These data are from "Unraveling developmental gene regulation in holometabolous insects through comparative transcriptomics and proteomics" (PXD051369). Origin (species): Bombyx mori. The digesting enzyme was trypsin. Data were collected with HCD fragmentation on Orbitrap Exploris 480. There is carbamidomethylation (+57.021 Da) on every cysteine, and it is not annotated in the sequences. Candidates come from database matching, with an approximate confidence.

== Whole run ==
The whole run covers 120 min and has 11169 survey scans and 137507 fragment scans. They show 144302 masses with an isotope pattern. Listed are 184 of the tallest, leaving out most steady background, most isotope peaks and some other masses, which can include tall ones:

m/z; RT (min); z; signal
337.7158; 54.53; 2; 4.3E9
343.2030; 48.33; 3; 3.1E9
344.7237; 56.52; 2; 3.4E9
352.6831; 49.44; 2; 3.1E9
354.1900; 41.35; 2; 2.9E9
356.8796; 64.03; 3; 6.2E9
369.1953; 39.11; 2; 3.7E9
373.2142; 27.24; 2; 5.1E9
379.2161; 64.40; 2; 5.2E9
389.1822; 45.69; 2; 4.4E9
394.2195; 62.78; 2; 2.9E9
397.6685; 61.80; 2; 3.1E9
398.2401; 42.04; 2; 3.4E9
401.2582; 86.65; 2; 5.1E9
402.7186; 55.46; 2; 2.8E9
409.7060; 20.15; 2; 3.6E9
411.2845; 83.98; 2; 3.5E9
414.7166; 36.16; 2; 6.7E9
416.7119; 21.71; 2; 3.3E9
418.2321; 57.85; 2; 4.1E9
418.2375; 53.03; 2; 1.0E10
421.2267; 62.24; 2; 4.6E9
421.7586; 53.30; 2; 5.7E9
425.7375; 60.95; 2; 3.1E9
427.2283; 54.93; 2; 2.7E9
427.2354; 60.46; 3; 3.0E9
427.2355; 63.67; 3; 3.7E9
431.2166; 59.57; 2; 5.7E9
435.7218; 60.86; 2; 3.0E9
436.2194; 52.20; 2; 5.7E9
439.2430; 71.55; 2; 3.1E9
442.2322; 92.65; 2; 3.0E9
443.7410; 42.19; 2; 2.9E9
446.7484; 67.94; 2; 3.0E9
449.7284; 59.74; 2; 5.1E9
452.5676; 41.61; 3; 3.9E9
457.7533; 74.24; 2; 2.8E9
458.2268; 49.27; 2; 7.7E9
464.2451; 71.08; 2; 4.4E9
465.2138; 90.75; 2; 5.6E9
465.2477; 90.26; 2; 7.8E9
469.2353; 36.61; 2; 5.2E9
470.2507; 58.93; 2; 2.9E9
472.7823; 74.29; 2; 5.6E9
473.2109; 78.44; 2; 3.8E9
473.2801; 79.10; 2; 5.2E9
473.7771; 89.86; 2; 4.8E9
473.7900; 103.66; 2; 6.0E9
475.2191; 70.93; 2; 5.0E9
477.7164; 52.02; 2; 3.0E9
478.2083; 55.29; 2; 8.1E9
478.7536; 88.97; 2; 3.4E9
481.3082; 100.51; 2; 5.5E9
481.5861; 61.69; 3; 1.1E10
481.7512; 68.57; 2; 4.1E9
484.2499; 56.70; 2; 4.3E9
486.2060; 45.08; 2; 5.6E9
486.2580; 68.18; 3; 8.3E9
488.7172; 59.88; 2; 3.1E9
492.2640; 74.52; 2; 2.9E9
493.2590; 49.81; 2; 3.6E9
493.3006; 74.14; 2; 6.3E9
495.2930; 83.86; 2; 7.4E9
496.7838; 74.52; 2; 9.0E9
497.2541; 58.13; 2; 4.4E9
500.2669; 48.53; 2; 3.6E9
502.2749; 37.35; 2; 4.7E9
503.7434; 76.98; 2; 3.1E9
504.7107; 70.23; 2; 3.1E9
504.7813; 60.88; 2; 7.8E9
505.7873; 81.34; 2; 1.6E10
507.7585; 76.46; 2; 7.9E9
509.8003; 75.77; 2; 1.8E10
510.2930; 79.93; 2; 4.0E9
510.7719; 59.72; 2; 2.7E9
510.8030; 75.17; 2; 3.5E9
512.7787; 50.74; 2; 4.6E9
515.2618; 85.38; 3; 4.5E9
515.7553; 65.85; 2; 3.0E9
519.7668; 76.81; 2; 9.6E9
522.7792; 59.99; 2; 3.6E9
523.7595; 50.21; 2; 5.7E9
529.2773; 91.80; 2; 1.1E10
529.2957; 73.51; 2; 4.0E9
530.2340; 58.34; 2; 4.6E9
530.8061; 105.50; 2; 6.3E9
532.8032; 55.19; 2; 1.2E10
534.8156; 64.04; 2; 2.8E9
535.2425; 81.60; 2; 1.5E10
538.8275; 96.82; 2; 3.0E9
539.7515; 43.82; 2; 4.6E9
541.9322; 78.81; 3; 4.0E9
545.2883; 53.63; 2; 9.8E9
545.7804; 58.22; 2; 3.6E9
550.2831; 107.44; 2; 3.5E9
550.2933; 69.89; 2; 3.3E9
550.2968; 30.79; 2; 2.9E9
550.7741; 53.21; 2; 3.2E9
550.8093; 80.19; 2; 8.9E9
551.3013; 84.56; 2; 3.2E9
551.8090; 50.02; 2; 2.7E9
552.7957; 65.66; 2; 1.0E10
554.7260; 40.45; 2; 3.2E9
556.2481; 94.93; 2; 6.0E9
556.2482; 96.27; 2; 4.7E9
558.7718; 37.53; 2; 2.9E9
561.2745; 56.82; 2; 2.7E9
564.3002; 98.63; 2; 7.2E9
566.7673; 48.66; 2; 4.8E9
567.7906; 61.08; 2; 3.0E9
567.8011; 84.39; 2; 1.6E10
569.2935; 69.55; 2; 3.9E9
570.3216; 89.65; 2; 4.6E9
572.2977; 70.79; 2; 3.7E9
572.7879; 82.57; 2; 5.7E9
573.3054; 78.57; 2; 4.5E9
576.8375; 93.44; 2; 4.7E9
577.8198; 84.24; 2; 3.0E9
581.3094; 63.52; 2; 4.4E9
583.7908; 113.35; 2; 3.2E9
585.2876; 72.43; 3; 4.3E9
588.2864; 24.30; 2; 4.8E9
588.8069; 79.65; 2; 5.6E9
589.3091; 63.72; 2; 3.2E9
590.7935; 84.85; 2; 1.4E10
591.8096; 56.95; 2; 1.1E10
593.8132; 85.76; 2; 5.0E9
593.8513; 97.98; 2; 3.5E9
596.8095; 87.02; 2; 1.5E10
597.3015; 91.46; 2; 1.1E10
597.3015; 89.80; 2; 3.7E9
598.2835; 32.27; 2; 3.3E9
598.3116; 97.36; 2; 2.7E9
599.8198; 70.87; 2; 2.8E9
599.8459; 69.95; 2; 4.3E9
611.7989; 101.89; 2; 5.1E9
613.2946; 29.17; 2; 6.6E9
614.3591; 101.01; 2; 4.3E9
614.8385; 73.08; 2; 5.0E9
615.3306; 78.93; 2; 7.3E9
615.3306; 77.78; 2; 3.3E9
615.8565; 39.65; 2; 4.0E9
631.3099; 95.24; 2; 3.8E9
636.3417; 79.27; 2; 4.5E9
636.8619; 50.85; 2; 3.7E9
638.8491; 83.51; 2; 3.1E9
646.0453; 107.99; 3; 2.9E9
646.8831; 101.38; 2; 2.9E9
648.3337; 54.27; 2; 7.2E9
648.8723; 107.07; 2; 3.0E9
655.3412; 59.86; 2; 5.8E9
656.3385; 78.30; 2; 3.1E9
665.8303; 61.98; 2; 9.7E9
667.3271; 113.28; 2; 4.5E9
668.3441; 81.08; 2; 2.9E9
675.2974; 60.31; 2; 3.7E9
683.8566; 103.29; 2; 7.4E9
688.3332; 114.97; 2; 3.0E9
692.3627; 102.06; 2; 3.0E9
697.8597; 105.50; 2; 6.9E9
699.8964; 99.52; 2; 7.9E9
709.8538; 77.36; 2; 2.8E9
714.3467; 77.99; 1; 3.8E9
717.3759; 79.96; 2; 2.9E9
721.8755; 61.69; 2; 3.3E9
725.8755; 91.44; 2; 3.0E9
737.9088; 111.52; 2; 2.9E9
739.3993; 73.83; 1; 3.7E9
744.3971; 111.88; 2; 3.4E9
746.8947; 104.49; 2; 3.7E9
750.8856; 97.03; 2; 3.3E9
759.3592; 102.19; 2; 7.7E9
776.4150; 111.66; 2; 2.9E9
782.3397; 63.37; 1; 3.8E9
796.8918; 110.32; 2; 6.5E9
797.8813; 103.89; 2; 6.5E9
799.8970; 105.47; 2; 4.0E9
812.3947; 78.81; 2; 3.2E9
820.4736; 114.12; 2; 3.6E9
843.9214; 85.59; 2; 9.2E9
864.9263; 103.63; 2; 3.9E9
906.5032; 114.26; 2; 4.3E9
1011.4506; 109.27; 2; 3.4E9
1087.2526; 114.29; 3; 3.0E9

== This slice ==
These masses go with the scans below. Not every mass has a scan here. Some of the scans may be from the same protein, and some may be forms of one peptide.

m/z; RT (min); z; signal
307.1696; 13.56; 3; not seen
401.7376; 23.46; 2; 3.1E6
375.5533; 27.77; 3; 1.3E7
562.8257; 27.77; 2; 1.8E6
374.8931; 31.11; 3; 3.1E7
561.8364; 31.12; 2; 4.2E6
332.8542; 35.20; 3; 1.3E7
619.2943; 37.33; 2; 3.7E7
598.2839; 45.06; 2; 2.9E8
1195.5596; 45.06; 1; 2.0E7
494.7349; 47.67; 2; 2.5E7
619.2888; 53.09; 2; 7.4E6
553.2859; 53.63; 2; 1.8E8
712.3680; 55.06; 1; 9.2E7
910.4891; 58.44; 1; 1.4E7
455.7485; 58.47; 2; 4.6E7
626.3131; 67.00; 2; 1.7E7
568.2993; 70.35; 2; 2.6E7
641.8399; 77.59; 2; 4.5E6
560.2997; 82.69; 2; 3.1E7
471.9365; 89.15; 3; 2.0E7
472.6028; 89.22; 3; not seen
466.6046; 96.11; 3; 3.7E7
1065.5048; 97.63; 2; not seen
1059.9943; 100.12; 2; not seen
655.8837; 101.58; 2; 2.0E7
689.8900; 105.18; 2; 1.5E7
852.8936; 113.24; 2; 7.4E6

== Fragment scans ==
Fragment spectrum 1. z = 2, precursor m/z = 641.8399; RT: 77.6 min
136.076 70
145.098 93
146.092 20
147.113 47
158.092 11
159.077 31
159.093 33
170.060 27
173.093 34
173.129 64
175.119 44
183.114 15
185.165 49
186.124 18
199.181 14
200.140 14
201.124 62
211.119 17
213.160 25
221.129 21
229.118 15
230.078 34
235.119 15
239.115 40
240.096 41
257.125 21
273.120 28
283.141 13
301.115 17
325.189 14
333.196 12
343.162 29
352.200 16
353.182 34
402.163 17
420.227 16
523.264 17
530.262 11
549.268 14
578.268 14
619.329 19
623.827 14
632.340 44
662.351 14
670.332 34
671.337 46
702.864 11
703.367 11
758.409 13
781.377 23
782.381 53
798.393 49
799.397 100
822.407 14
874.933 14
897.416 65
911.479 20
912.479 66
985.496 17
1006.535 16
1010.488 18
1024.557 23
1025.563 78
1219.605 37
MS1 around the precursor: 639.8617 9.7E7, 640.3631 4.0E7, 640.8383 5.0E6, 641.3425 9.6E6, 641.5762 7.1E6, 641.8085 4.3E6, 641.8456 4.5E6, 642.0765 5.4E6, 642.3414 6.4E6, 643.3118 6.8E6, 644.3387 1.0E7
Suggested sequence: LVTFADTLQM[Oxidation]K, fairly confident, 90%
Source protein: Cytochrome P450 (101745427, A0A8R2R2I7)
Ion assignments: 147.113 -> y1, 822.407 -> y7, 213.160 -> b2, 758.409 -> y7-CH4SO, 185.165 -> a2

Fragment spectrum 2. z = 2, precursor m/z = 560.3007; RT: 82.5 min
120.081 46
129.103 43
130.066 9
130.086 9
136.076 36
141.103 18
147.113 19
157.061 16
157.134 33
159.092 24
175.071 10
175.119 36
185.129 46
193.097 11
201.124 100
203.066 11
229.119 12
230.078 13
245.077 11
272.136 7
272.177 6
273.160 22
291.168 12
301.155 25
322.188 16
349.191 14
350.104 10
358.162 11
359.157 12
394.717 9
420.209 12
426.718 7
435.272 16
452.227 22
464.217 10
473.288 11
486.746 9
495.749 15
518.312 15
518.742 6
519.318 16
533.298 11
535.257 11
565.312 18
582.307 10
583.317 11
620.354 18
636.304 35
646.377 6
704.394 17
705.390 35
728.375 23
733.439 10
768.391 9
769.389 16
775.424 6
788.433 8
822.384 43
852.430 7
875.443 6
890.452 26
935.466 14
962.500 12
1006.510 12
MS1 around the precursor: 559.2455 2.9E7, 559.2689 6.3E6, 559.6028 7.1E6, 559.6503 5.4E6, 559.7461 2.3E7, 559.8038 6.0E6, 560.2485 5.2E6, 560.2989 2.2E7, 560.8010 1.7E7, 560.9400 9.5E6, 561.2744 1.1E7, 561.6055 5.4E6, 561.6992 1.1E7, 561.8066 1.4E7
Suggested sequence: IAIWTADAMK, fairly confident, 90%
Source protein: eIF-4F 25 kDa subunit (732913, Q1HPI1)
Ion assignments: 147.113 -> y1, 349.191 -> y3, 464.217 -> y4, 535.257 -> y5, 636.304 -> y6, 822.384 -> y7, 935.466 -> y8, 1006.510 -> y9, 185.129 -> b2, 129.103 -> y1-H2O, 130.086 -> y1-NH3, 157.134 -> a2, 359.157 -> internal-TADA, 159.092 -> immonium W
Likely interfering peptide: SDM[Oxidation]WM[Oxidation]IFR (2+, m/z 559.24): 175.119 -> y1, 203.066 -> b2, 322.188 -> y2, 350.104 -> b3, 435.272 -> y3, 582.307 -> y4, 768.391 -> y5

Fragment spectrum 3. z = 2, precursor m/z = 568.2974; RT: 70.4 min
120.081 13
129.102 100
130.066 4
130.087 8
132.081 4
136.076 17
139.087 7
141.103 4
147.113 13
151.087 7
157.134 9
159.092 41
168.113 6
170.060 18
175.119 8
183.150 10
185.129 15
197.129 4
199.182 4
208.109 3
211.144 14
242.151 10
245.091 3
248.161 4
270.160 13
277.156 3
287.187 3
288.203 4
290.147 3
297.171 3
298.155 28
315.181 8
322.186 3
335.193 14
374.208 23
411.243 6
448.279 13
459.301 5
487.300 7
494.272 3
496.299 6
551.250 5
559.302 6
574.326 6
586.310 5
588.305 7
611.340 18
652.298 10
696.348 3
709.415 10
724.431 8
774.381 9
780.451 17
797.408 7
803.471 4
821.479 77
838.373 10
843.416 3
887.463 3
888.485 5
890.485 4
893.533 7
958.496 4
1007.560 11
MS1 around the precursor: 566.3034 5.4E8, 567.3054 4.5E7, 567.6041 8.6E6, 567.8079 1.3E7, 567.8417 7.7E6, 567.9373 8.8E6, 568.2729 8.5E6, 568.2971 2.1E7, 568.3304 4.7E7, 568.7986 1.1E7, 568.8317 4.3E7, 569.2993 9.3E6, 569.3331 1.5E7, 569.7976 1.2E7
Against scan 2, this peptide measures about 15.99 Da heavier. Recurring here: that scan's b2 and y1. Moved by the same mass: that scan's y5 to 551.250, y6 to 652.298, y7 to 838.373.
Suggested sequence: IAIWTADAM[Oxidation]K, confident, 99%
Source protein: eIF-4F 25 kDa subunit (732913, Q1HPI1)
Ion assignments: 147.113 -> y1, 551.250 -> y5, 652.298 -> y6, 838.373 -> y7, 185.129 -> b2, 129.102 -> y1-H2O, 130.087 -> y1-NH3, 774.381 -> y7-CH4SO, 887.463 -> y8-CH4SO, 958.496 -> y9-CH4SO, 157.134 -> a2, 159.092 -> immonium W

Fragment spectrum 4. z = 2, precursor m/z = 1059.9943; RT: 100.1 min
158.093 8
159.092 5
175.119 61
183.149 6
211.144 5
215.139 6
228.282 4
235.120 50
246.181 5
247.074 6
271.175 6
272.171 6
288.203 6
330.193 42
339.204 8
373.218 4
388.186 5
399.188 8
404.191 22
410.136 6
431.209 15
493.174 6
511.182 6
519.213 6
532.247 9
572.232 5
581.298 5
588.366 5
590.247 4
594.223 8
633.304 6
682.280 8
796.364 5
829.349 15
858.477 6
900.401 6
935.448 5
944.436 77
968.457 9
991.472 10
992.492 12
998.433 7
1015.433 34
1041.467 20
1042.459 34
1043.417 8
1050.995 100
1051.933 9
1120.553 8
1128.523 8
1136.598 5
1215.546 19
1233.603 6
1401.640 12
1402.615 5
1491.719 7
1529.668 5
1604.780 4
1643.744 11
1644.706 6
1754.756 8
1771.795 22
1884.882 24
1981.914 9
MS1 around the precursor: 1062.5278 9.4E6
Suggested sequence: HPLQNQWSLWFYDNDR, confident, 99%
Source protein: eIF-4F 25 kDa subunit (732913, Q1HPI1)
Ion assignments: 175.119 -> y1, 404.191 -> y3, 519.213 -> y4, 682.280 -> y5, 829.349 -> y6, 1015.433 -> y7, 1128.523 -> y8, 1215.546 -> y9, 1401.640 -> y10, 1529.668 -> y11, 1643.744 -> y12, 1771.795 -> y13, 1884.882 -> y14, 1981.914 -> y15, 235.120 -> b2, 991.472 -> b8, 158.093 -> y1-NH3, 1754.756 -> y13-NH3, 330.193 -> b3-H2O, 1050.995 -> parent-H2O(2+), 183.149 -> internal-PL-CO, 211.144 -> internal-PL, 339.204 -> internal-PLQ, 159.092 -> immonium W

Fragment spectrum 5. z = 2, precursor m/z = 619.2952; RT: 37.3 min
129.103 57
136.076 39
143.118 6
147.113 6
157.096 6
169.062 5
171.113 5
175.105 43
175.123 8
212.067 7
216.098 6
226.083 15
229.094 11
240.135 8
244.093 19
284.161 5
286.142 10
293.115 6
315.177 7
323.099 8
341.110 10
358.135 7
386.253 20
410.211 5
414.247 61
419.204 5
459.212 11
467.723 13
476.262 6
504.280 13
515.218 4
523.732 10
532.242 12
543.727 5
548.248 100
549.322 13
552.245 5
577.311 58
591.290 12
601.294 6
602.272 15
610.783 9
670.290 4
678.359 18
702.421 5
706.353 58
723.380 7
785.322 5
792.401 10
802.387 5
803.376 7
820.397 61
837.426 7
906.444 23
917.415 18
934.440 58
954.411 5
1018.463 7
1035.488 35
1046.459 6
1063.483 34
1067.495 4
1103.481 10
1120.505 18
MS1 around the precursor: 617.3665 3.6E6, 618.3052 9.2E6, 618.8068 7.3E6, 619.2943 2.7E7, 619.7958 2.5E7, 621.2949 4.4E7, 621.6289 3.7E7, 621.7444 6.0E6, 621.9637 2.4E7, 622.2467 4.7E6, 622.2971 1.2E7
Suggested sequence: RGTVYENNEGV, confident, 99%
Source protein: Lipase domain-containing protein (A0A8R1WJH7)
Ion assignments: 532.242 -> y5, 315.177 -> b3, 414.247 -> b4, 577.311 -> b5, 706.353 -> b6, 820.397 -> b7, 934.440 -> b8, 467.723 -> b8(2+), 1063.483 -> b9, 1120.505 -> b10, 157.096 -> y2-H2O, 286.142 -> y3-H2O, 802.387 -> b7-H2O, 803.376 -> b7-NH3, 917.415 -> b8-NH3, 459.212 -> b8-NH3(2+), 1046.459 -> b9-NH3, 523.732 -> b9-NH3(2+), 1103.481 -> b10-NH3, 552.245 -> b10-NH3(2+), 386.253 -> a4, 678.359 -> a6, 792.401 -> a7, 906.444 -> a8, 1035.488 -> a9, 610.783 -> parent-NH3(2+), 216.098 -> internal-EN-CO, 226.083 -> internal-EN-H2O, 229.094 -> internal-NN, 244.093 -> internal-EN, 293.115 -> internal-YE, 358.135 -> internal-ENN, 136.076 -> immonium Y

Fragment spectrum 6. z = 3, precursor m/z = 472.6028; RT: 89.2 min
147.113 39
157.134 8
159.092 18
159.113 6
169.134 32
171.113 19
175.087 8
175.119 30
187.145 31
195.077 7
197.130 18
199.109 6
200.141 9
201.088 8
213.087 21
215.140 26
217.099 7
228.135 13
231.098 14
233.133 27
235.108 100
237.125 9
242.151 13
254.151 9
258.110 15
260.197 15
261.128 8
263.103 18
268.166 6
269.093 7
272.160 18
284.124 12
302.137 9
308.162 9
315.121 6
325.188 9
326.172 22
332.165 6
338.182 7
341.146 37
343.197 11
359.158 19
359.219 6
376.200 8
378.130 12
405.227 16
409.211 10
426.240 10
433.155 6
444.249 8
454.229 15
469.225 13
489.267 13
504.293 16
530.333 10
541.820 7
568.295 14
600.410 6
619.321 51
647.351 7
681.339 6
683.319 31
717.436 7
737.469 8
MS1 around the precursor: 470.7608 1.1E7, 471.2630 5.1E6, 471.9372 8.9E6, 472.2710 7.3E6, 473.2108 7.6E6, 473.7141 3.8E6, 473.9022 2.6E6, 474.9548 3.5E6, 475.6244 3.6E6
Suggested sequence: M[Oxidation]IAPTFHINILK at M+2, tentative, 60%
Source protein: Cytochrome P450 (101745427, A0A8R2R2I7), if the peptide is right
Ion assignments: 147.113 -> y1, 260.197 -> y2, 187.145 -> y3(2+), 600.410 -> y5, 737.469 -> y6, 541.820 -> y9(2+), 261.128 -> b2, 332.165 -> b3, 197.130 -> b2-CH4SO, 268.166 -> b3-CH4SO, 233.133 -> a2

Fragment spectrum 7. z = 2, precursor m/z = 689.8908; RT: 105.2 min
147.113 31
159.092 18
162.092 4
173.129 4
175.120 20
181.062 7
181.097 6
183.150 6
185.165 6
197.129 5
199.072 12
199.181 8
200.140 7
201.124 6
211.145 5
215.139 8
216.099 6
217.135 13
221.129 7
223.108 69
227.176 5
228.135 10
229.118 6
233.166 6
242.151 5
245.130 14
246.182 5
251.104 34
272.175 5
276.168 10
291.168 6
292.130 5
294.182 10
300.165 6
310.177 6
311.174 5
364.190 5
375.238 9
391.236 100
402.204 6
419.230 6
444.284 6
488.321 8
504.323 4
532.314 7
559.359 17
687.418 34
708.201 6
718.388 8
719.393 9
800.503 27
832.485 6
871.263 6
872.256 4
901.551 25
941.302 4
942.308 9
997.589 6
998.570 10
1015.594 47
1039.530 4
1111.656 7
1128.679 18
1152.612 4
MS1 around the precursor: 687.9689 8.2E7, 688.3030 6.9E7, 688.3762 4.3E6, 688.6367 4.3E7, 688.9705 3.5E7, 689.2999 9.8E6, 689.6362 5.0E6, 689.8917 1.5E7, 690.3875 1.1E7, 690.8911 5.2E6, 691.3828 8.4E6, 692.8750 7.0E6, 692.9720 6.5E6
Suggested sequence: SYLNTLQALVTR, confident, 99%
Source protein: Pre-mRNA-splicing factor SPF27 (A0A8R2DMK9)
Ion assignments: 175.120 -> y1, 276.168 -> y2, 375.238 -> y3, 488.321 -> y4, 559.359 -> y5, 687.418 -> y6, 800.503 -> y7, 901.551 -> y8, 1015.594 -> y9, 1128.679 -> y10, 251.104 -> b2, 364.190 -> b3, 997.589 -> y9-H2O, 998.570 -> y9-NH3, 1111.656 -> y10-NH3, 223.108 -> a2, 173.129 -> internal-VT-CO, 197.129 -> internal-TL-H2O, 200.140 -> internal-LN-CO, 201.124 -> internal-VT, 215.139 -> internal-TL, 216.099 -> internal-NT, 228.135 -> internal-LN, 242.151 -> internal-LQ

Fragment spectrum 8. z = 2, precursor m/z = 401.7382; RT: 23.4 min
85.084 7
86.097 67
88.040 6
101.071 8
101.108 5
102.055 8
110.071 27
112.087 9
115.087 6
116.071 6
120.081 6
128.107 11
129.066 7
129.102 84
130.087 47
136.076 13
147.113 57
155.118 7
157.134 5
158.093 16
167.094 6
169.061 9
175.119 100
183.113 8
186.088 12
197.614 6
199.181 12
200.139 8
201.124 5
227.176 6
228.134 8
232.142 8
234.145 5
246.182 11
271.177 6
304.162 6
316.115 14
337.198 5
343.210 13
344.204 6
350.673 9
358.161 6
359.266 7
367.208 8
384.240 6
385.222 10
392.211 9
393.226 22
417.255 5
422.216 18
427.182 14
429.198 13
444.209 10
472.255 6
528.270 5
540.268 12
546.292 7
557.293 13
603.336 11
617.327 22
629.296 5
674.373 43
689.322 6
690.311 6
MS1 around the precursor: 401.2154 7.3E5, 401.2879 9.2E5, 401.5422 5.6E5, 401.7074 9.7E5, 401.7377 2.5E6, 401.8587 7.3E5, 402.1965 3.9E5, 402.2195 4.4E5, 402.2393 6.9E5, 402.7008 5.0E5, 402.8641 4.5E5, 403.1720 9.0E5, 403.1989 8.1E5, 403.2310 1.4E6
Suggested sequence: KAEDLVK, confident, 99%
Source protein: Cytochrome P450 (101745427, A0A8R2R2I7)
Ion assignments: 147.113 -> y1, 246.182 -> y2, 359.266 -> y3, 603.336 -> y5, 674.373 -> y6, 200.139 -> b2, 444.209 -> b4, 557.293 -> b5, 129.102 -> y1-H2O, 130.087 -> y1-NH3, 183.113 -> b2-NH3, 427.182 -> b4-NH3, 540.268 -> b5-NH3, 101.108 -> a1, 393.226 -> parent-NH3(2+), 316.115 -> internal-AED, 358.161 -> internal-EDL, 429.198 -> internal-AEDL, 86.097 -> immonium L/I, 88.040 -> immonium D, 102.055 -> immonium E

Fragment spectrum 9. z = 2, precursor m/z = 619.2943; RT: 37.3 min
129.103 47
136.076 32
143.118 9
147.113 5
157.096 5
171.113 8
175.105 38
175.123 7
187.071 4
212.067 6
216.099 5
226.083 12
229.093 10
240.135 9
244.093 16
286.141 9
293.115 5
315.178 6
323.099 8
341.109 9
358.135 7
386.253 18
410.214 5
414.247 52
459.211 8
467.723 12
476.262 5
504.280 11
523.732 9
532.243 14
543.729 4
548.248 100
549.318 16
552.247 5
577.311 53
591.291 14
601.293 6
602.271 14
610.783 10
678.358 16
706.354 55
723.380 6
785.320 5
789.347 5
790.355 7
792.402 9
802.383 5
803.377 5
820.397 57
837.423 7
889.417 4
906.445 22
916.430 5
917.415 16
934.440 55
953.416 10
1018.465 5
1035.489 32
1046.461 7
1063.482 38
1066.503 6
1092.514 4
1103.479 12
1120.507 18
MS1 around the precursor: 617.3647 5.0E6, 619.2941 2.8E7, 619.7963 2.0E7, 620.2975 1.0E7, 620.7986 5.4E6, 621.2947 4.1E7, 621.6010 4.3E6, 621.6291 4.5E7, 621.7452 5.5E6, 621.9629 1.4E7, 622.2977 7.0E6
Same precursor as scan 5 and at about the same time. The peaks in common include scan 5's b4, b5, b6, b7, b8, b8(2+), b9 and b10.
Suggested sequence: RGTVYENNEGV, confident, 99%
Source protein: Lipase domain-containing protein (A0A8R1WJH7)
Ion assignments: 175.105 -> y2, 315.178 -> b3, 414.247 -> b4, 577.311 -> b5, 706.354 -> b6, 820.397 -> b7, 934.440 -> b8, 467.723 -> b8(2+), 1063.482 -> b9, 1120.507 -> b10, 157.096 -> y2-H2O, 286.141 -> y3-H2O, 802.383 -> b7-H2O, 803.377 -> b7-NH3, 916.430 -> b8-H2O, 917.415 -> b8-NH3, 459.211 -> b8-NH3(2+), 1046.461 -> b9-NH3, 523.732 -> b9-NH3(2+), 1103.479 -> b10-NH3, 552.247 -> b10-NH3(2+), 386.253 -> a4, 549.318 -> a5, 678.358 -> a6, 792.402 -> a7, 906.445 -> a8, 1035.489 -> a9, 1092.514 -> a10, 610.783 -> parent-NH3(2+), 187.071 -> internal-EG, 216.099 -> internal-EN-CO, 226.083 -> internal-EN-H2O, 229.093 -> internal-NN, 244.093 -> internal-EN, 293.115 -> internal-YE, 358.135 -> internal-ENN, 136.076 -> immonium Y

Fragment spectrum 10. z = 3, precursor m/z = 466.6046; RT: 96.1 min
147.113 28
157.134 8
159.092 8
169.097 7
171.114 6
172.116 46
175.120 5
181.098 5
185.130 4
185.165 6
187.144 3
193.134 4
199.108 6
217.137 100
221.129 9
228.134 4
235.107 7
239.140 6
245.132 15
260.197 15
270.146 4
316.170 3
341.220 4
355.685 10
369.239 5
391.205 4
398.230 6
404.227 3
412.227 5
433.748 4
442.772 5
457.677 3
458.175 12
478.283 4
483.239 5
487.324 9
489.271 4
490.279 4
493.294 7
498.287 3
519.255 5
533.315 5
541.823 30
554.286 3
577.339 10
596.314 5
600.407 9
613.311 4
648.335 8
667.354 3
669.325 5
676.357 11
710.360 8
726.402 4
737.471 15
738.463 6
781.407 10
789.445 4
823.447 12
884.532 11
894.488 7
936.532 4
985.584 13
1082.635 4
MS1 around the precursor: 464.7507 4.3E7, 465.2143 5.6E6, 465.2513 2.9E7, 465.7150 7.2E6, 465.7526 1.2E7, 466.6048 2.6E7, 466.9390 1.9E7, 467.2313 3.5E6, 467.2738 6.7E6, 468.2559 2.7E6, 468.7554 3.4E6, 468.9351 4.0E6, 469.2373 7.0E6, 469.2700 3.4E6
Suggested sequence: MIAPTFHINILK, confident, 99%
Source protein: Cytochrome P450 (101745427, A0A8R2R2I7)
Ion assignments: 147.113 -> y1, 260.197 -> y2, 187.144 -> y3(2+), 487.324 -> y4, 600.407 -> y5, 737.471 -> y6, 369.239 -> y6(2+), 884.532 -> y7, 442.772 -> y7(2+), 985.584 -> y8, 493.294 -> y8(2+), 1082.635 -> y9, 541.823 -> y9(2+), 577.339 -> y10(2+), 245.132 -> b2, 316.170 -> b3, 533.315 -> y9-NH3(2+), 217.137 -> a2, 157.134 -> internal-IA-CO, 169.097 -> internal-AP, 171.114 -> internal-PT-CO, 181.098 -> internal-PT-H2O, 185.130 -> internal-IA, 199.108 -> internal-PT, 228.134 -> internal-IN, 270.146 -> internal-APT, 341.220 -> internal-INI, 483.239 -> internal-PTFH, 710.360 -> internal-PTFHIN

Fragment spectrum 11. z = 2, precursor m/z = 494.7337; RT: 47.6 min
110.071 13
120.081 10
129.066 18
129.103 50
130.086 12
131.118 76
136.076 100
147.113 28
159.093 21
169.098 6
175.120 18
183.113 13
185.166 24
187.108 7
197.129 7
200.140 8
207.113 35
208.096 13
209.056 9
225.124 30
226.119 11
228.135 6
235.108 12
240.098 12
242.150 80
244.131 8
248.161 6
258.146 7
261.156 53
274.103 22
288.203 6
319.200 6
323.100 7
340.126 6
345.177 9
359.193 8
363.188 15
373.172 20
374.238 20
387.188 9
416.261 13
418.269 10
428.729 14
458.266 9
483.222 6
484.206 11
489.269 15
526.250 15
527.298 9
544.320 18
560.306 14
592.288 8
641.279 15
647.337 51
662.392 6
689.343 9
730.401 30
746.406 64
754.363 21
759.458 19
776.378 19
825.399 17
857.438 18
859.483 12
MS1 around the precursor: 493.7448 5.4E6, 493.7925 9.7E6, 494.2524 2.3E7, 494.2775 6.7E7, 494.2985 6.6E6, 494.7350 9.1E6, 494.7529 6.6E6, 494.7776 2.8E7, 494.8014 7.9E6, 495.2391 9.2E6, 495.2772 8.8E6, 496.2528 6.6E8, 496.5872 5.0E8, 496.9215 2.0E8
Suggested sequence: YALDYSEK, confident, 99%
Source protein: Cytochrome P450 (101745427, A0A8R2R2I7)
Ion assignments: 147.113 -> y1, 363.188 -> y3, 526.250 -> y4, 641.279 -> y5, 754.363 -> y6, 825.399 -> y7, 235.108 -> b2, 129.103 -> y1-H2O, 130.086 -> y1-NH3, 258.146 -> y2-H2O, 345.177 -> y3-H2O, 207.113 -> a2, 136.076 -> immonium Y
Likely interfering peptide: LQVSADINK (2+, m/z 494.28): 242.150 -> b2, 261.156 -> y2, 374.238 -> y3, 489.269 -> y4, 560.306 -> y5, 647.337 -> y6, 746.406 -> y7

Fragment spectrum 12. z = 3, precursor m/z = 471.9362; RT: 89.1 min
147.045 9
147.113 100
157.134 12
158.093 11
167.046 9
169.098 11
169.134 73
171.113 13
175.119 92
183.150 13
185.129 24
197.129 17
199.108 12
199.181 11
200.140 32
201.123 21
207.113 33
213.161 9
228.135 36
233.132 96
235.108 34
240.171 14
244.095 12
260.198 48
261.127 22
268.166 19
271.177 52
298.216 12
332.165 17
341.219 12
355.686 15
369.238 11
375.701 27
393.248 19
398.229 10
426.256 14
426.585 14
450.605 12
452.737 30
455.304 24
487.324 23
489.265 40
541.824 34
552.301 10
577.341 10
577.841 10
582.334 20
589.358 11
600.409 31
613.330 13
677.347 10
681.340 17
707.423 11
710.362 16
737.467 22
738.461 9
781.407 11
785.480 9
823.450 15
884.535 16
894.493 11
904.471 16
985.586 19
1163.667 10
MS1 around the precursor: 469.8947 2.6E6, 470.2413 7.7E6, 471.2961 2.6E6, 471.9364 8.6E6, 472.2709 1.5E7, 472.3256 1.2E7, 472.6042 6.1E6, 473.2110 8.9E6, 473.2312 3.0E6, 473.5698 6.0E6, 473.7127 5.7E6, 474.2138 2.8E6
Relative to scan 10, the neutral mass is about 15.99 Da heavier. Shared peaks include that scan's y4, y5, y6, y6(2+), y7, y8, y9(2+) and y10(2+). Moved by the same mass: that scan's b2 to 261.127, b3 to 332.165.
Suggested sequence: M[Oxidation]IAPTFHINILK, confident, 99%
Source protein: Cytochrome P450 (101745427, A0A8R2R2I7)
Ion assignments: 147.113 -> y1, 260.198 -> y2, 487.324 -> y4, 600.409 -> y5, 737.467 -> y6, 369.238 -> y6(2+), 884.535 -> y7, 985.586 -> y8, 541.824 -> y9(2+), 577.341 -> y10(2+), 261.127 -> b2, 332.165 -> b3, 197.129 -> b2-CH4SO, 268.166 -> b3-CH4SO, 233.132 -> a2, 450.605 -> parent-CH4SO(3+), 341.219 -> internal-INI, 710.362 -> internal-PTFHIN, 577.841 -> y10(2+) iso1

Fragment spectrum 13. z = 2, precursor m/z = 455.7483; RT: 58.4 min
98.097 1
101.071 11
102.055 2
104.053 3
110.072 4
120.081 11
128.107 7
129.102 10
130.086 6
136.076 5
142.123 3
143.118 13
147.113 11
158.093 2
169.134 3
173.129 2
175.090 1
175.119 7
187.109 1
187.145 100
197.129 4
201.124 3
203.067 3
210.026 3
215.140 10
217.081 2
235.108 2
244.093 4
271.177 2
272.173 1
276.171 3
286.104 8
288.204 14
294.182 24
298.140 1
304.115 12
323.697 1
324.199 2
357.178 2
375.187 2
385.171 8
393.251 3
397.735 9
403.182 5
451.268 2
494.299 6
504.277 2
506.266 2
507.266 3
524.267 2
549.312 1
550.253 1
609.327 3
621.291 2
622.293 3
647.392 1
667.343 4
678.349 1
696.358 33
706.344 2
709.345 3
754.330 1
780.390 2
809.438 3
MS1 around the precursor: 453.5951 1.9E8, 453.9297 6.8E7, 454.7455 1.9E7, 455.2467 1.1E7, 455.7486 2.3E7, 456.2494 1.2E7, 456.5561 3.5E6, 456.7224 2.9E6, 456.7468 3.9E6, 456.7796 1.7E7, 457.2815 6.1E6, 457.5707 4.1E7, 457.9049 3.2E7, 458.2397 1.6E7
Suggested sequence: TLSDTVFK, confident, 99%
Source protein: Cytochrome P450 (101745427, A0A8R2R2I7)
Ion assignments: 147.113 -> y1, 294.182 -> y2, 393.251 -> y3, 494.299 -> y4, 609.327 -> y5, 696.358 -> y6, 809.438 -> y7, 215.140 -> b2, 129.102 -> y1-H2O, 130.086 -> y1-NH3, 276.171 -> y2-H2O, 678.349 -> y6-H2O, 197.129 -> b2-H2O, 187.145 -> a2, 173.129 -> internal-LS-CO, 201.124 -> internal-LS, 203.067 -> internal-SD, 217.081 -> internal-DT, 286.104 -> internal-SDT-H2O, 304.115 -> internal-SDT, 403.182 -> internal-SDTV, 120.081 -> immonium F

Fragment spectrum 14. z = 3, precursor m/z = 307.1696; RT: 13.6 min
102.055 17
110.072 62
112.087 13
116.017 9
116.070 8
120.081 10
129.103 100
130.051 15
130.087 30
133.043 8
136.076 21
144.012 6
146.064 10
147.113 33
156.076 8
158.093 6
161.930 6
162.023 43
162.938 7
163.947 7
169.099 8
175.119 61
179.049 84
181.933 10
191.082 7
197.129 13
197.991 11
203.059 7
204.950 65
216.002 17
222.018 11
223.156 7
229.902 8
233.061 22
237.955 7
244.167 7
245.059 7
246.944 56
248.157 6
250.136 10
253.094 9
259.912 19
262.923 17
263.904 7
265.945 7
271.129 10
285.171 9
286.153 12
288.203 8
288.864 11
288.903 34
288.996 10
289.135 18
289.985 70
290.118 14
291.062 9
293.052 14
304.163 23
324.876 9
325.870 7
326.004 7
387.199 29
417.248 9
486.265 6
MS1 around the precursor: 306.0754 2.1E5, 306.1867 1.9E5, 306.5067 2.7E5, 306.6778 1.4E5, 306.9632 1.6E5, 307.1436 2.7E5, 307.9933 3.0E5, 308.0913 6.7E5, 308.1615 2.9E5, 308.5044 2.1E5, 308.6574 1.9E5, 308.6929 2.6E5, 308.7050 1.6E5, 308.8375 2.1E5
Suggested sequence: unknown

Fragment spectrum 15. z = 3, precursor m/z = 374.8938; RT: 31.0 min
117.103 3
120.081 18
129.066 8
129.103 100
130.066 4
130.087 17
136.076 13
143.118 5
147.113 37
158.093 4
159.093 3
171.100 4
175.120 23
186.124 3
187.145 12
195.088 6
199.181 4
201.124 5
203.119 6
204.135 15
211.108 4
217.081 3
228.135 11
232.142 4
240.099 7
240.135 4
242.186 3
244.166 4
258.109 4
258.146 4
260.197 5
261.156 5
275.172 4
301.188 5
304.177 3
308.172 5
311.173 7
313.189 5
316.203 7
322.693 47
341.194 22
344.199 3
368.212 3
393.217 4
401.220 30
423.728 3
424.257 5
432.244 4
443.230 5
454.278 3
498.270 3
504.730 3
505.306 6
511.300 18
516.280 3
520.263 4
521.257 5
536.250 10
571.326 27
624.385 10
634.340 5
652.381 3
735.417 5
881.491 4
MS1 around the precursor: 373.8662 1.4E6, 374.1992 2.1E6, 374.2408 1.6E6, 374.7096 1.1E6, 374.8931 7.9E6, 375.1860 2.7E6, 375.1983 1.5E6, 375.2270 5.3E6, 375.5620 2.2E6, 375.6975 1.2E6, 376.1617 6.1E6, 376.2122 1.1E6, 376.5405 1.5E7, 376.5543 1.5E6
Suggested sequence: LKEQLGIHGK, confident, 99%
Source protein: eIF-4F 25 kDa subunit (732913, Q1HPI1)
Ion assignments: 147.113 -> y1, 204.135 -> y2, 341.194 -> y3, 171.100 -> y3(2+), 454.278 -> y4, 511.300 -> y5, 624.385 -> y6, 881.491 -> y8, 242.186 -> b2, 129.103 -> y1-H2O, 130.087 -> y1-NH3, 186.124 -> y2-H2O, 735.417 -> y7-NH3, 368.212 -> y7-NH3(2+), 432.244 -> y8-H2O(2+), 308.172 -> internal-GIH

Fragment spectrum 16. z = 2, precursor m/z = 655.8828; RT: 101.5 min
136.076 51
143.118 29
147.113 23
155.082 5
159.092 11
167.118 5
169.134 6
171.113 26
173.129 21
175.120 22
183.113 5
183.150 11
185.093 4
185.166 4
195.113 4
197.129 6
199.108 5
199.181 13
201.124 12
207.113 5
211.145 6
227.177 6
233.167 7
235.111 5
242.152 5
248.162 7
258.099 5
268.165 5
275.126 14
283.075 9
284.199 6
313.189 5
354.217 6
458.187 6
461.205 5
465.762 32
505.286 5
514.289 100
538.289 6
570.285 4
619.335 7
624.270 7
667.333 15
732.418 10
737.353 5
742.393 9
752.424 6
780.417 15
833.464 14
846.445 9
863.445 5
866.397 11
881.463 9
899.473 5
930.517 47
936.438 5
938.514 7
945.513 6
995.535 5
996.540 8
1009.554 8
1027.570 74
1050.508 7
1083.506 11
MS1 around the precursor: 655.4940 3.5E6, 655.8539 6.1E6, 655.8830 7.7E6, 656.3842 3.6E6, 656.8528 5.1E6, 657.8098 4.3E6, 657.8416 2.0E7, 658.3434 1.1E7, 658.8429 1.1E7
Suggested sequence: GIIPPTIEELTK, confident, 99%
Source protein: Cytochrome P450 (101745427, A0A8R2R2I7)
Ion assignments: 147.113 -> y1, 248.162 -> y2, 619.335 -> y5, 732.418 -> y6, 833.464 -> y7, 930.517 -> y8, 465.762 -> y8(2+), 1027.570 -> y9, 514.289 -> y9(2+), 171.113 -> b2, 284.199 -> b3, 1009.554 -> y9-H2O, 505.286 -> y9-H2O(2+), 143.118 -> a2, 167.118 -> internal-PP-CO, 183.150 -> internal-IP-CO, 195.113 -> internal-PP, 199.108 -> internal-PT, 199.181 -> internal-II-CO, 211.145 -> internal-IP, 227.177 -> internal-II, 538.289 -> internal-PPTIE, 667.333 -> internal-PPTIEE

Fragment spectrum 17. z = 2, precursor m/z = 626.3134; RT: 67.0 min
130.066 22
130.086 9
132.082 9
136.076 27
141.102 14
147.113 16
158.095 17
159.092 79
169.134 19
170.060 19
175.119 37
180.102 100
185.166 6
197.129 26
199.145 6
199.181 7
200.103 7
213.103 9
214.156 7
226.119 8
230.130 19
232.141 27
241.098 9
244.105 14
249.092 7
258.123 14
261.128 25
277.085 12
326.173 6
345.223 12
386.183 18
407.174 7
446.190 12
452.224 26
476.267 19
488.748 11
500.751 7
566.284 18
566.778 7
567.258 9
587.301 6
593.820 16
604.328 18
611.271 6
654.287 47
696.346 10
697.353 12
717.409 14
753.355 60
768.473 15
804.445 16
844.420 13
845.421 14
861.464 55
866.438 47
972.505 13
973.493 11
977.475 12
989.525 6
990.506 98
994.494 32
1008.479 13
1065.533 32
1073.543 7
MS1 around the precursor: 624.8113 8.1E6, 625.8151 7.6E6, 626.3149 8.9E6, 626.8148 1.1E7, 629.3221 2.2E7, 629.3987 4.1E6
Suggested sequence: WAQLVSDNYR, confident, 99%
Source protein: Pre-mRNA-splicing factor SPF27 (A0A8R2DMK9)
Ion assignments: 175.119 -> y1, 452.224 -> y3, 567.258 -> y4, 654.287 -> y5, 753.355 -> y6, 866.438 -> y7, 994.494 -> y8, 1065.533 -> y9, 258.123 -> b2, 386.183 -> b3, 158.095 -> y1-NH3, 977.475 -> y8-NH3, 488.748 -> y8-H2O(2+), 230.130 -> a2, 136.076 -> immonium Y, 159.092 -> immonium W
Likely interfering peptide: LM[Oxidation]EGSLQMIGR (2+, m/z 625.82): 232.141 -> y2, 261.128 -> b2, 345.223 -> y3, 476.267 -> y4, 604.328 -> y5, 717.409 -> y6, 804.445 -> y7, 861.464 -> y8, 990.506 -> y9

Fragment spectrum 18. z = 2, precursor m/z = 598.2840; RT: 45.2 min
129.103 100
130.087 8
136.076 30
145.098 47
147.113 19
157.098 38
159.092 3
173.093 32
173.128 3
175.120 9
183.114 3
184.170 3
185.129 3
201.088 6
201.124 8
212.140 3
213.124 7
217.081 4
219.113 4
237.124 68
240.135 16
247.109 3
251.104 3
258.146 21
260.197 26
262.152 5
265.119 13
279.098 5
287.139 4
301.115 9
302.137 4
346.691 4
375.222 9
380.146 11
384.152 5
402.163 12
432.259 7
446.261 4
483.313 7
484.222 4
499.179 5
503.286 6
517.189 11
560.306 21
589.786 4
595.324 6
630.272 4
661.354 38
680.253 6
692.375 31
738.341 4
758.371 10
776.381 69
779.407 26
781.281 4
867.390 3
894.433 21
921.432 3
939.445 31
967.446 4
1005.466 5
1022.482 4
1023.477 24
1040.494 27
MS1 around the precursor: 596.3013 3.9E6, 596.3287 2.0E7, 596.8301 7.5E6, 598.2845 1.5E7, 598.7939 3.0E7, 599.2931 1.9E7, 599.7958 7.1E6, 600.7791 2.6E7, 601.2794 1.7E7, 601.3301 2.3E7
Suggested sequence: TAEDSPYGLSR, confident, 99%
Source protein: Lipase domain-containing protein (A0A8R1WJH7)
Ion assignments: 175.120 -> y1, 262.152 -> y2, 432.259 -> y4, 595.324 -> y5, 692.375 -> y6, 346.691 -> y6(2+), 779.407 -> y7, 894.433 -> y8, 1023.477 -> y9, 173.093 -> b2, 302.137 -> b3, 1005.466 -> y9-H2O, 145.098 -> a2, 240.135 -> internal-GLS-H2O, 258.146 -> internal-GLS, 136.076 -> immonium Y

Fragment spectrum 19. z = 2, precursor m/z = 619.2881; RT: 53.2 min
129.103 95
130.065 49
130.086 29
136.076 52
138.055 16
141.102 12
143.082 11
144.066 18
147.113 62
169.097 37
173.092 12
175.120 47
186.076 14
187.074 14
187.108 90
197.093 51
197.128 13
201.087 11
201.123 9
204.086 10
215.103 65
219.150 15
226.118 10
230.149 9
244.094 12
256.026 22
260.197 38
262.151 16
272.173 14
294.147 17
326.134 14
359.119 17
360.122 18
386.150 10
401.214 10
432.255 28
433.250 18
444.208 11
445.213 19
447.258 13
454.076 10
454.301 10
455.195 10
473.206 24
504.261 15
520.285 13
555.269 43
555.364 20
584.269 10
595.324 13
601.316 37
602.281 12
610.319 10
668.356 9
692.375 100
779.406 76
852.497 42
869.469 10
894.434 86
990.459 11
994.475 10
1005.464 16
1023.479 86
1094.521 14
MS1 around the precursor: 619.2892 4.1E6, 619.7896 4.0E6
Against scan 18, the neutral mass is about 42.01 Da heavier. Recurring here: scan 18's y1, y2, y4, y5, y6, y7, y8 and y9. Shifted by that mass: scan 18's b2 to 215.103.
Suggested sequence: [Acetyl]-TAEDSPYGLSR, leaning, 80%
Source protein: Lipase domain-containing protein (A0A8R1WJH7), if the peptide is right
Ion assignments: 175.120 -> y1, 262.151 -> y2, 432.255 -> y4, 595.324 -> y5, 692.375 -> y6, 779.406 -> y7, 894.434 -> y8, 1023.479 -> y9, 1094.521 -> y10, 144.066 -> b1, 215.103 -> b2, 1005.464 -> y9-H2O, 197.093 -> b2-H2O, 326.134 -> b3-H2O, 187.108 -> a2, 173.092 -> internal-AE-CO, 201.087 -> internal-AE, 201.123 -> internal-LS, 136.076 -> immonium Y

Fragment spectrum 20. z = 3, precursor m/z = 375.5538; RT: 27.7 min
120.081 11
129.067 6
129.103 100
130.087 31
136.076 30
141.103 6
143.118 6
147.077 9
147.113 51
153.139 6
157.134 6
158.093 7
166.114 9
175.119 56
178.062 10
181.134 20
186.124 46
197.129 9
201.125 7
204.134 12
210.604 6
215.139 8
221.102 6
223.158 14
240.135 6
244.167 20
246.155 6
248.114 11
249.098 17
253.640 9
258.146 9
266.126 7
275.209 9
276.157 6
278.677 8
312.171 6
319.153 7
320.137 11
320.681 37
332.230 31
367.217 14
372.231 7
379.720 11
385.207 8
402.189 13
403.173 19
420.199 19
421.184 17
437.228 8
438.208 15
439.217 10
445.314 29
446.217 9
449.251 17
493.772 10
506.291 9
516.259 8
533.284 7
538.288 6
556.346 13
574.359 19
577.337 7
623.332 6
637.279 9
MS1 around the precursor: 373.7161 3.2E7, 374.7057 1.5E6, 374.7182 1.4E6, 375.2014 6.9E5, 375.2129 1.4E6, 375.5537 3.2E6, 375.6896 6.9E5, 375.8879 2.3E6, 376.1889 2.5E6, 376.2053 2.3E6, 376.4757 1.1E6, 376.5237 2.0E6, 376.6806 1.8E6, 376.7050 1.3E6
Suggested sequence: QHATIEIGKK, confident, 99%
Source protein: eIF-4F 25 kDa subunit (732913, Q1HPI1)
Ion assignments: 147.113 -> y1, 275.209 -> y2, 332.230 -> y3, 445.314 -> y4, 223.158 -> y4(2+), 574.359 -> y5, 266.126 -> b2, 438.208 -> b4, 129.103 -> y1-H2O, 130.087 -> y1-NH3, 556.346 -> y5-H2O, 278.677 -> y5-H2O(2+), 248.114 -> b2-H2O, 249.098 -> b2-NH3, 319.153 -> b3-H2O, 320.137 -> b3-NH3, 420.199 -> b4-H2O, 421.184 -> b4-NH3, 210.604 -> b4-H2O(2+), 533.284 -> b5-H2O

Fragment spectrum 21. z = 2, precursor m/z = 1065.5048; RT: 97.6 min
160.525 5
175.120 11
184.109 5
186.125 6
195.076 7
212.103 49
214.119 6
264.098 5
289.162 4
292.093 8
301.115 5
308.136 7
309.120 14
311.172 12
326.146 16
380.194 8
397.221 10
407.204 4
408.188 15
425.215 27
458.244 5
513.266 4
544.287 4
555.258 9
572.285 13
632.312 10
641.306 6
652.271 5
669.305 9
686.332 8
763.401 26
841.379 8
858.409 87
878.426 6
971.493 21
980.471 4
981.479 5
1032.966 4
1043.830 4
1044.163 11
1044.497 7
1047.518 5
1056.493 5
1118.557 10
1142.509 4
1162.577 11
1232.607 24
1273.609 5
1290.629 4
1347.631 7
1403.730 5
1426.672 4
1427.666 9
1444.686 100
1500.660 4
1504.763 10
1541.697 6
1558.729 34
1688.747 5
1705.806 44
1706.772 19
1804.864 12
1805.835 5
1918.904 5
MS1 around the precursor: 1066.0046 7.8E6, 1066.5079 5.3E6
Suggested sequence: NPNVFNPDNFLPENTQNR, confident, 99%
Source protein: Cytochrome P450 (101745427, A0A8R2R2I7)
Ion assignments: 175.120 -> y1, 289.162 -> y2, 632.312 -> y5, 858.409 -> y7, 971.493 -> y8, 1118.557 -> y9, 1232.607 -> y10, 1347.631 -> y11, 1444.686 -> y12, 1558.729 -> y13, 1705.806 -> y14, 1804.864 -> y15, 1918.904 -> y16, 212.103 -> b2, 326.146 -> b3, 425.215 -> b4, 572.285 -> b5, 686.332 -> b6, 841.379 -> y7-NH3, 1426.672 -> y12-H2O, 1427.666 -> y12-NH3, 1541.697 -> y13-NH3, 195.076 -> b2-NH3, 308.136 -> b3-H2O, 309.120 -> b3-NH3, 407.204 -> b4-H2O, 408.188 -> b4-NH3, 555.258 -> b5-NH3, 669.305 -> b6-NH3, 184.109 -> a2, 397.221 -> a4, 544.287 -> a5, 1056.493 -> parent-H2O(2+), 186.125 -> internal-NV-CO, 214.119 -> internal-NV, 311.172 -> internal-PNV, 458.244 -> internal-PNVF
Likely interfering peptide: IVGENITLQGNLDPQDLYK (2+, m/z 1065.56): 513.266 -> b5, 763.401 -> y6, 878.426 -> y7, 1162.577 -> y10, 1290.629 -> y11, 1504.763 -> y13

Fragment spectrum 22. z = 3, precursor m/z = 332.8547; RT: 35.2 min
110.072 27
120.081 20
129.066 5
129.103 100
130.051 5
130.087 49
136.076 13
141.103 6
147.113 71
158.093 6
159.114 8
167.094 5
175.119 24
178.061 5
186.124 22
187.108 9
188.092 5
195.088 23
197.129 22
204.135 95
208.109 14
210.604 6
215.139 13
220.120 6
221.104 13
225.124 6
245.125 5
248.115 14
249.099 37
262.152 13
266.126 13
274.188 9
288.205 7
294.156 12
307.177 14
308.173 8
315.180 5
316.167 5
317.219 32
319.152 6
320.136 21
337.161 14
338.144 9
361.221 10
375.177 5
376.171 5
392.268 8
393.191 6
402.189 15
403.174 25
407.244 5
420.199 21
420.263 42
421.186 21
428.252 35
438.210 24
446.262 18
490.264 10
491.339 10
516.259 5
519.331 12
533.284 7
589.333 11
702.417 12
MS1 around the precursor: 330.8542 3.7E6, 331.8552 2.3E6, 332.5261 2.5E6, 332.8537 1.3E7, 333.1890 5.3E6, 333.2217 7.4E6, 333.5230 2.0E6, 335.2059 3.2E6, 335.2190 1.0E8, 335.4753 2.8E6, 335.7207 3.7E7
Relative to scan 20, this peptide measures about 128.10 Da lighter. The peaks in common include scan 20's b2, b4 and y1. Moved by the same mass, divided by the ion's charge: that scan's y3 to 204.135 (y2 here), y4 to 317.219 (y3 here), y4(2+) to 159.114 (y3(2+) here), y5 to 446.262 (y4 here).
Suggested sequence: QHATIEIGK, confident, 99%
Source protein: eIF-4F 25 kDa subunit (732913, Q1HPI1)
Ion assignments: 147.113 -> y1, 204.135 -> y2, 317.219 -> y3, 159.114 -> y3(2+), 446.262 -> y4, 266.126 -> b2, 337.161 -> b3, 438.210 -> b4, 129.103 -> y1-H2O, 130.087 -> y1-NH3, 186.124 -> y2-H2O, 187.108 -> y2-NH3, 428.252 -> y4-H2O, 248.115 -> b2-H2O, 249.099 -> b2-NH3, 319.152 -> b3-H2O, 320.136 -> b3-NH3, 420.199 -> b4-H2O, 421.186 -> b4-NH3, 210.604 -> b4-H2O(2+), 533.284 -> b5-H2O, 197.129 -> internal-TI-H2O, 215.139 -> internal-TI, 110.072 -> immonium H
Likely interfering peptide: VGHIVEVSR (3+, m/z 332.53): 175.119 -> y1, 262.152 -> y2, 294.156 -> b3, 361.221 -> y3, 407.244 -> b4, 490.264 -> y4, 589.333 -> y5, 702.417 -> y6

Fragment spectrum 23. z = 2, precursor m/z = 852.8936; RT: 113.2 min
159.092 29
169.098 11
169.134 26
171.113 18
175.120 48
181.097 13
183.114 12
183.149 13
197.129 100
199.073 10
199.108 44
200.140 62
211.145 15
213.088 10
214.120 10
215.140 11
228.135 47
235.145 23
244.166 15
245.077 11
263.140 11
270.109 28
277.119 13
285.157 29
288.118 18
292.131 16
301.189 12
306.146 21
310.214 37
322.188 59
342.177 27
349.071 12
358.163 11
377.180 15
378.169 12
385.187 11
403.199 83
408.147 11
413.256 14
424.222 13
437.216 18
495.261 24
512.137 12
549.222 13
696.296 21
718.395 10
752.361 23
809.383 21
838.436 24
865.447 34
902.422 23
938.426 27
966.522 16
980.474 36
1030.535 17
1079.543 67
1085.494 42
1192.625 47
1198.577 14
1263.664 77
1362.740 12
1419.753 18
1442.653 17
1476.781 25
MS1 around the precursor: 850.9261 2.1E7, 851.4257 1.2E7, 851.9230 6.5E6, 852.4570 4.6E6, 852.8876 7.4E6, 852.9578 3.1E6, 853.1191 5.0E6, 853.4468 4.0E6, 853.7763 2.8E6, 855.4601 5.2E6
Suggested sequence: VYDELFEIFGDSDR, confident, 99%
Source protein: Cytochrome P450 (101745427, A0A8R2R2I7)
Ion assignments: 175.120 -> y1, 377.180 -> y3, 696.296 -> y6, 809.383 -> y7, 938.426 -> y8, 1085.494 -> y9, 1198.577 -> y10, 1442.653 -> y12, 263.140 -> b2, 378.169 -> b3, 235.145 -> a2
Likely interfering peptide: NLGGVAIVDLSLDDFR (2+, m/z 852.45): 228.135 -> b2, 285.157 -> b3, 322.188 -> y2, 342.177 -> b4, 437.216 -> y3, 752.361 -> y6, 865.447 -> y7, 980.474 -> y8, 1079.543 -> y9, 1192.625 -> y10, 1263.664 -> y11, 1362.740 -> y12, 1419.753 -> y13, 1476.781 -> y14

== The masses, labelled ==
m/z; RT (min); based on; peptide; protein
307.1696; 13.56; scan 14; not assigned; -
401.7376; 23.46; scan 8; KAEDLVK; Cytochrome P450 (A0A8R2R2I7)
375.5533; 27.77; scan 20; QHATIEIGKK; eIF-4F 25 kDa subunit (Q1HPI1)
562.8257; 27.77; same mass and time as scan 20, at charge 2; QHATIEIGKK; eIF-4F 25 kDa subunit (Q1HPI1)
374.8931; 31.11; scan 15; LKEQLGIHGK; eIF-4F 25 kDa subunit (Q1HPI1)
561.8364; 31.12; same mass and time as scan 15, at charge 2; LKEQLGIHGK; eIF-4F 25 kDa subunit (Q1HPI1)
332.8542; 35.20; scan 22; QHATIEIGK; eIF-4F 25 kDa subunit (Q1HPI1)
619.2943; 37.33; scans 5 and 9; RGTVYENNEGV; Lipase domain-containing protein (A0A8R1WJH7)
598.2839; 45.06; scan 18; TAEDSPYGLSR; Lipase domain-containing protein (A0A8R1WJH7)
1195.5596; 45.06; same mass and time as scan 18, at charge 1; TAEDSPYGLSR; Lipase domain-containing protein (A0A8R1WJH7)
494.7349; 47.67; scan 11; YALDYSEK; Cytochrome P450 (A0A8R2R2I7)
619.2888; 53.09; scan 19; [Acetyl]-TAEDSPYGLSR (uncertain); Lipase domain-containing protein (A0A8R1WJH7), if the peptide is right
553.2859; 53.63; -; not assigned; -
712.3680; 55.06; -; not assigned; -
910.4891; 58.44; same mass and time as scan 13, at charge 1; TLSDTVFK; Cytochrome P450 (A0A8R2R2I7)
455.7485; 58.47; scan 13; TLSDTVFK; Cytochrome P450 (A0A8R2R2I7)
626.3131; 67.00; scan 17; WAQLVSDNYR; Pre-mRNA-splicing factor SPF27 (A0A8R2DMK9)
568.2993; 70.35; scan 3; IAIWTADAM[Oxidation]K; eIF-4F 25 kDa subunit (Q1HPI1)
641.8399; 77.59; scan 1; LVTFADTLQM[Oxidation]K; Cytochrome P450 (A0A8R2R2I7)
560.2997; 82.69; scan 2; IAIWTADAMK; eIF-4F 25 kDa subunit (Q1HPI1)
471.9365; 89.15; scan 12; M[Oxidation]IAPTFHINILK; Cytochrome P450 (A0A8R2R2I7)
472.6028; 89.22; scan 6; M[Oxidation]IAPTFHINILK at M+2 (uncertain); Cytochrome P450 (A0A8R2R2I7), if the peptide is right
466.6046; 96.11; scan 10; MIAPTFHINILK; Cytochrome P450 (A0A8R2R2I7)
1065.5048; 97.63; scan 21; NPNVFNPDNFLPENTQNR; Cytochrome P450 (A0A8R2R2I7)
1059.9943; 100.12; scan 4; HPLQNQWSLWFYDNDR; eIF-4F 25 kDa subunit (Q1HPI1)
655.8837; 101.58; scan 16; GIIPPTIEELTK; Cytochrome P450 (A0A8R2R2I7)
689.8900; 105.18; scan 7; SYLNTLQALVTR; Pre-mRNA-splicing factor SPF27 (A0A8R2DMK9)
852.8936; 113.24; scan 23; VYDELFEIFGDSDR; Cytochrome P450 (A0A8R2R2I7)

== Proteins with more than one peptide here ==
- Scans 1, 8, 10, 11, 12, 13, 16, 21 and 23: 8 peptides of Cytochrome P450 (101745427, A0A8R2R2I7). These scans cover residues 85-99, 163-174, 296-307, 322-329, 407-431 and 489-506 of its 582 residues. Scan 6 may belong here too.
- Scans 2, 3, 4, 15, 20 and 22: 5 peptides of eIF-4F 25 kDa subunit (732913, Q1HPI1). These scans cover residues 33-48 and 158-187 of its 210 residues.
- Scans 5, 9 and 18: 2 peptides of Lipase domain-containing protein (A0A8R1WJH7). These scans cover residues 340-361 of its 371 residues. Scan 19 may belong here too.
- Scans 7 and 17: 2 peptides of Pre-mRNA-splicing factor SPF27 (A0A8R2DMK9). These scans cover residues 131-142 and 179-188 of its 240 residues.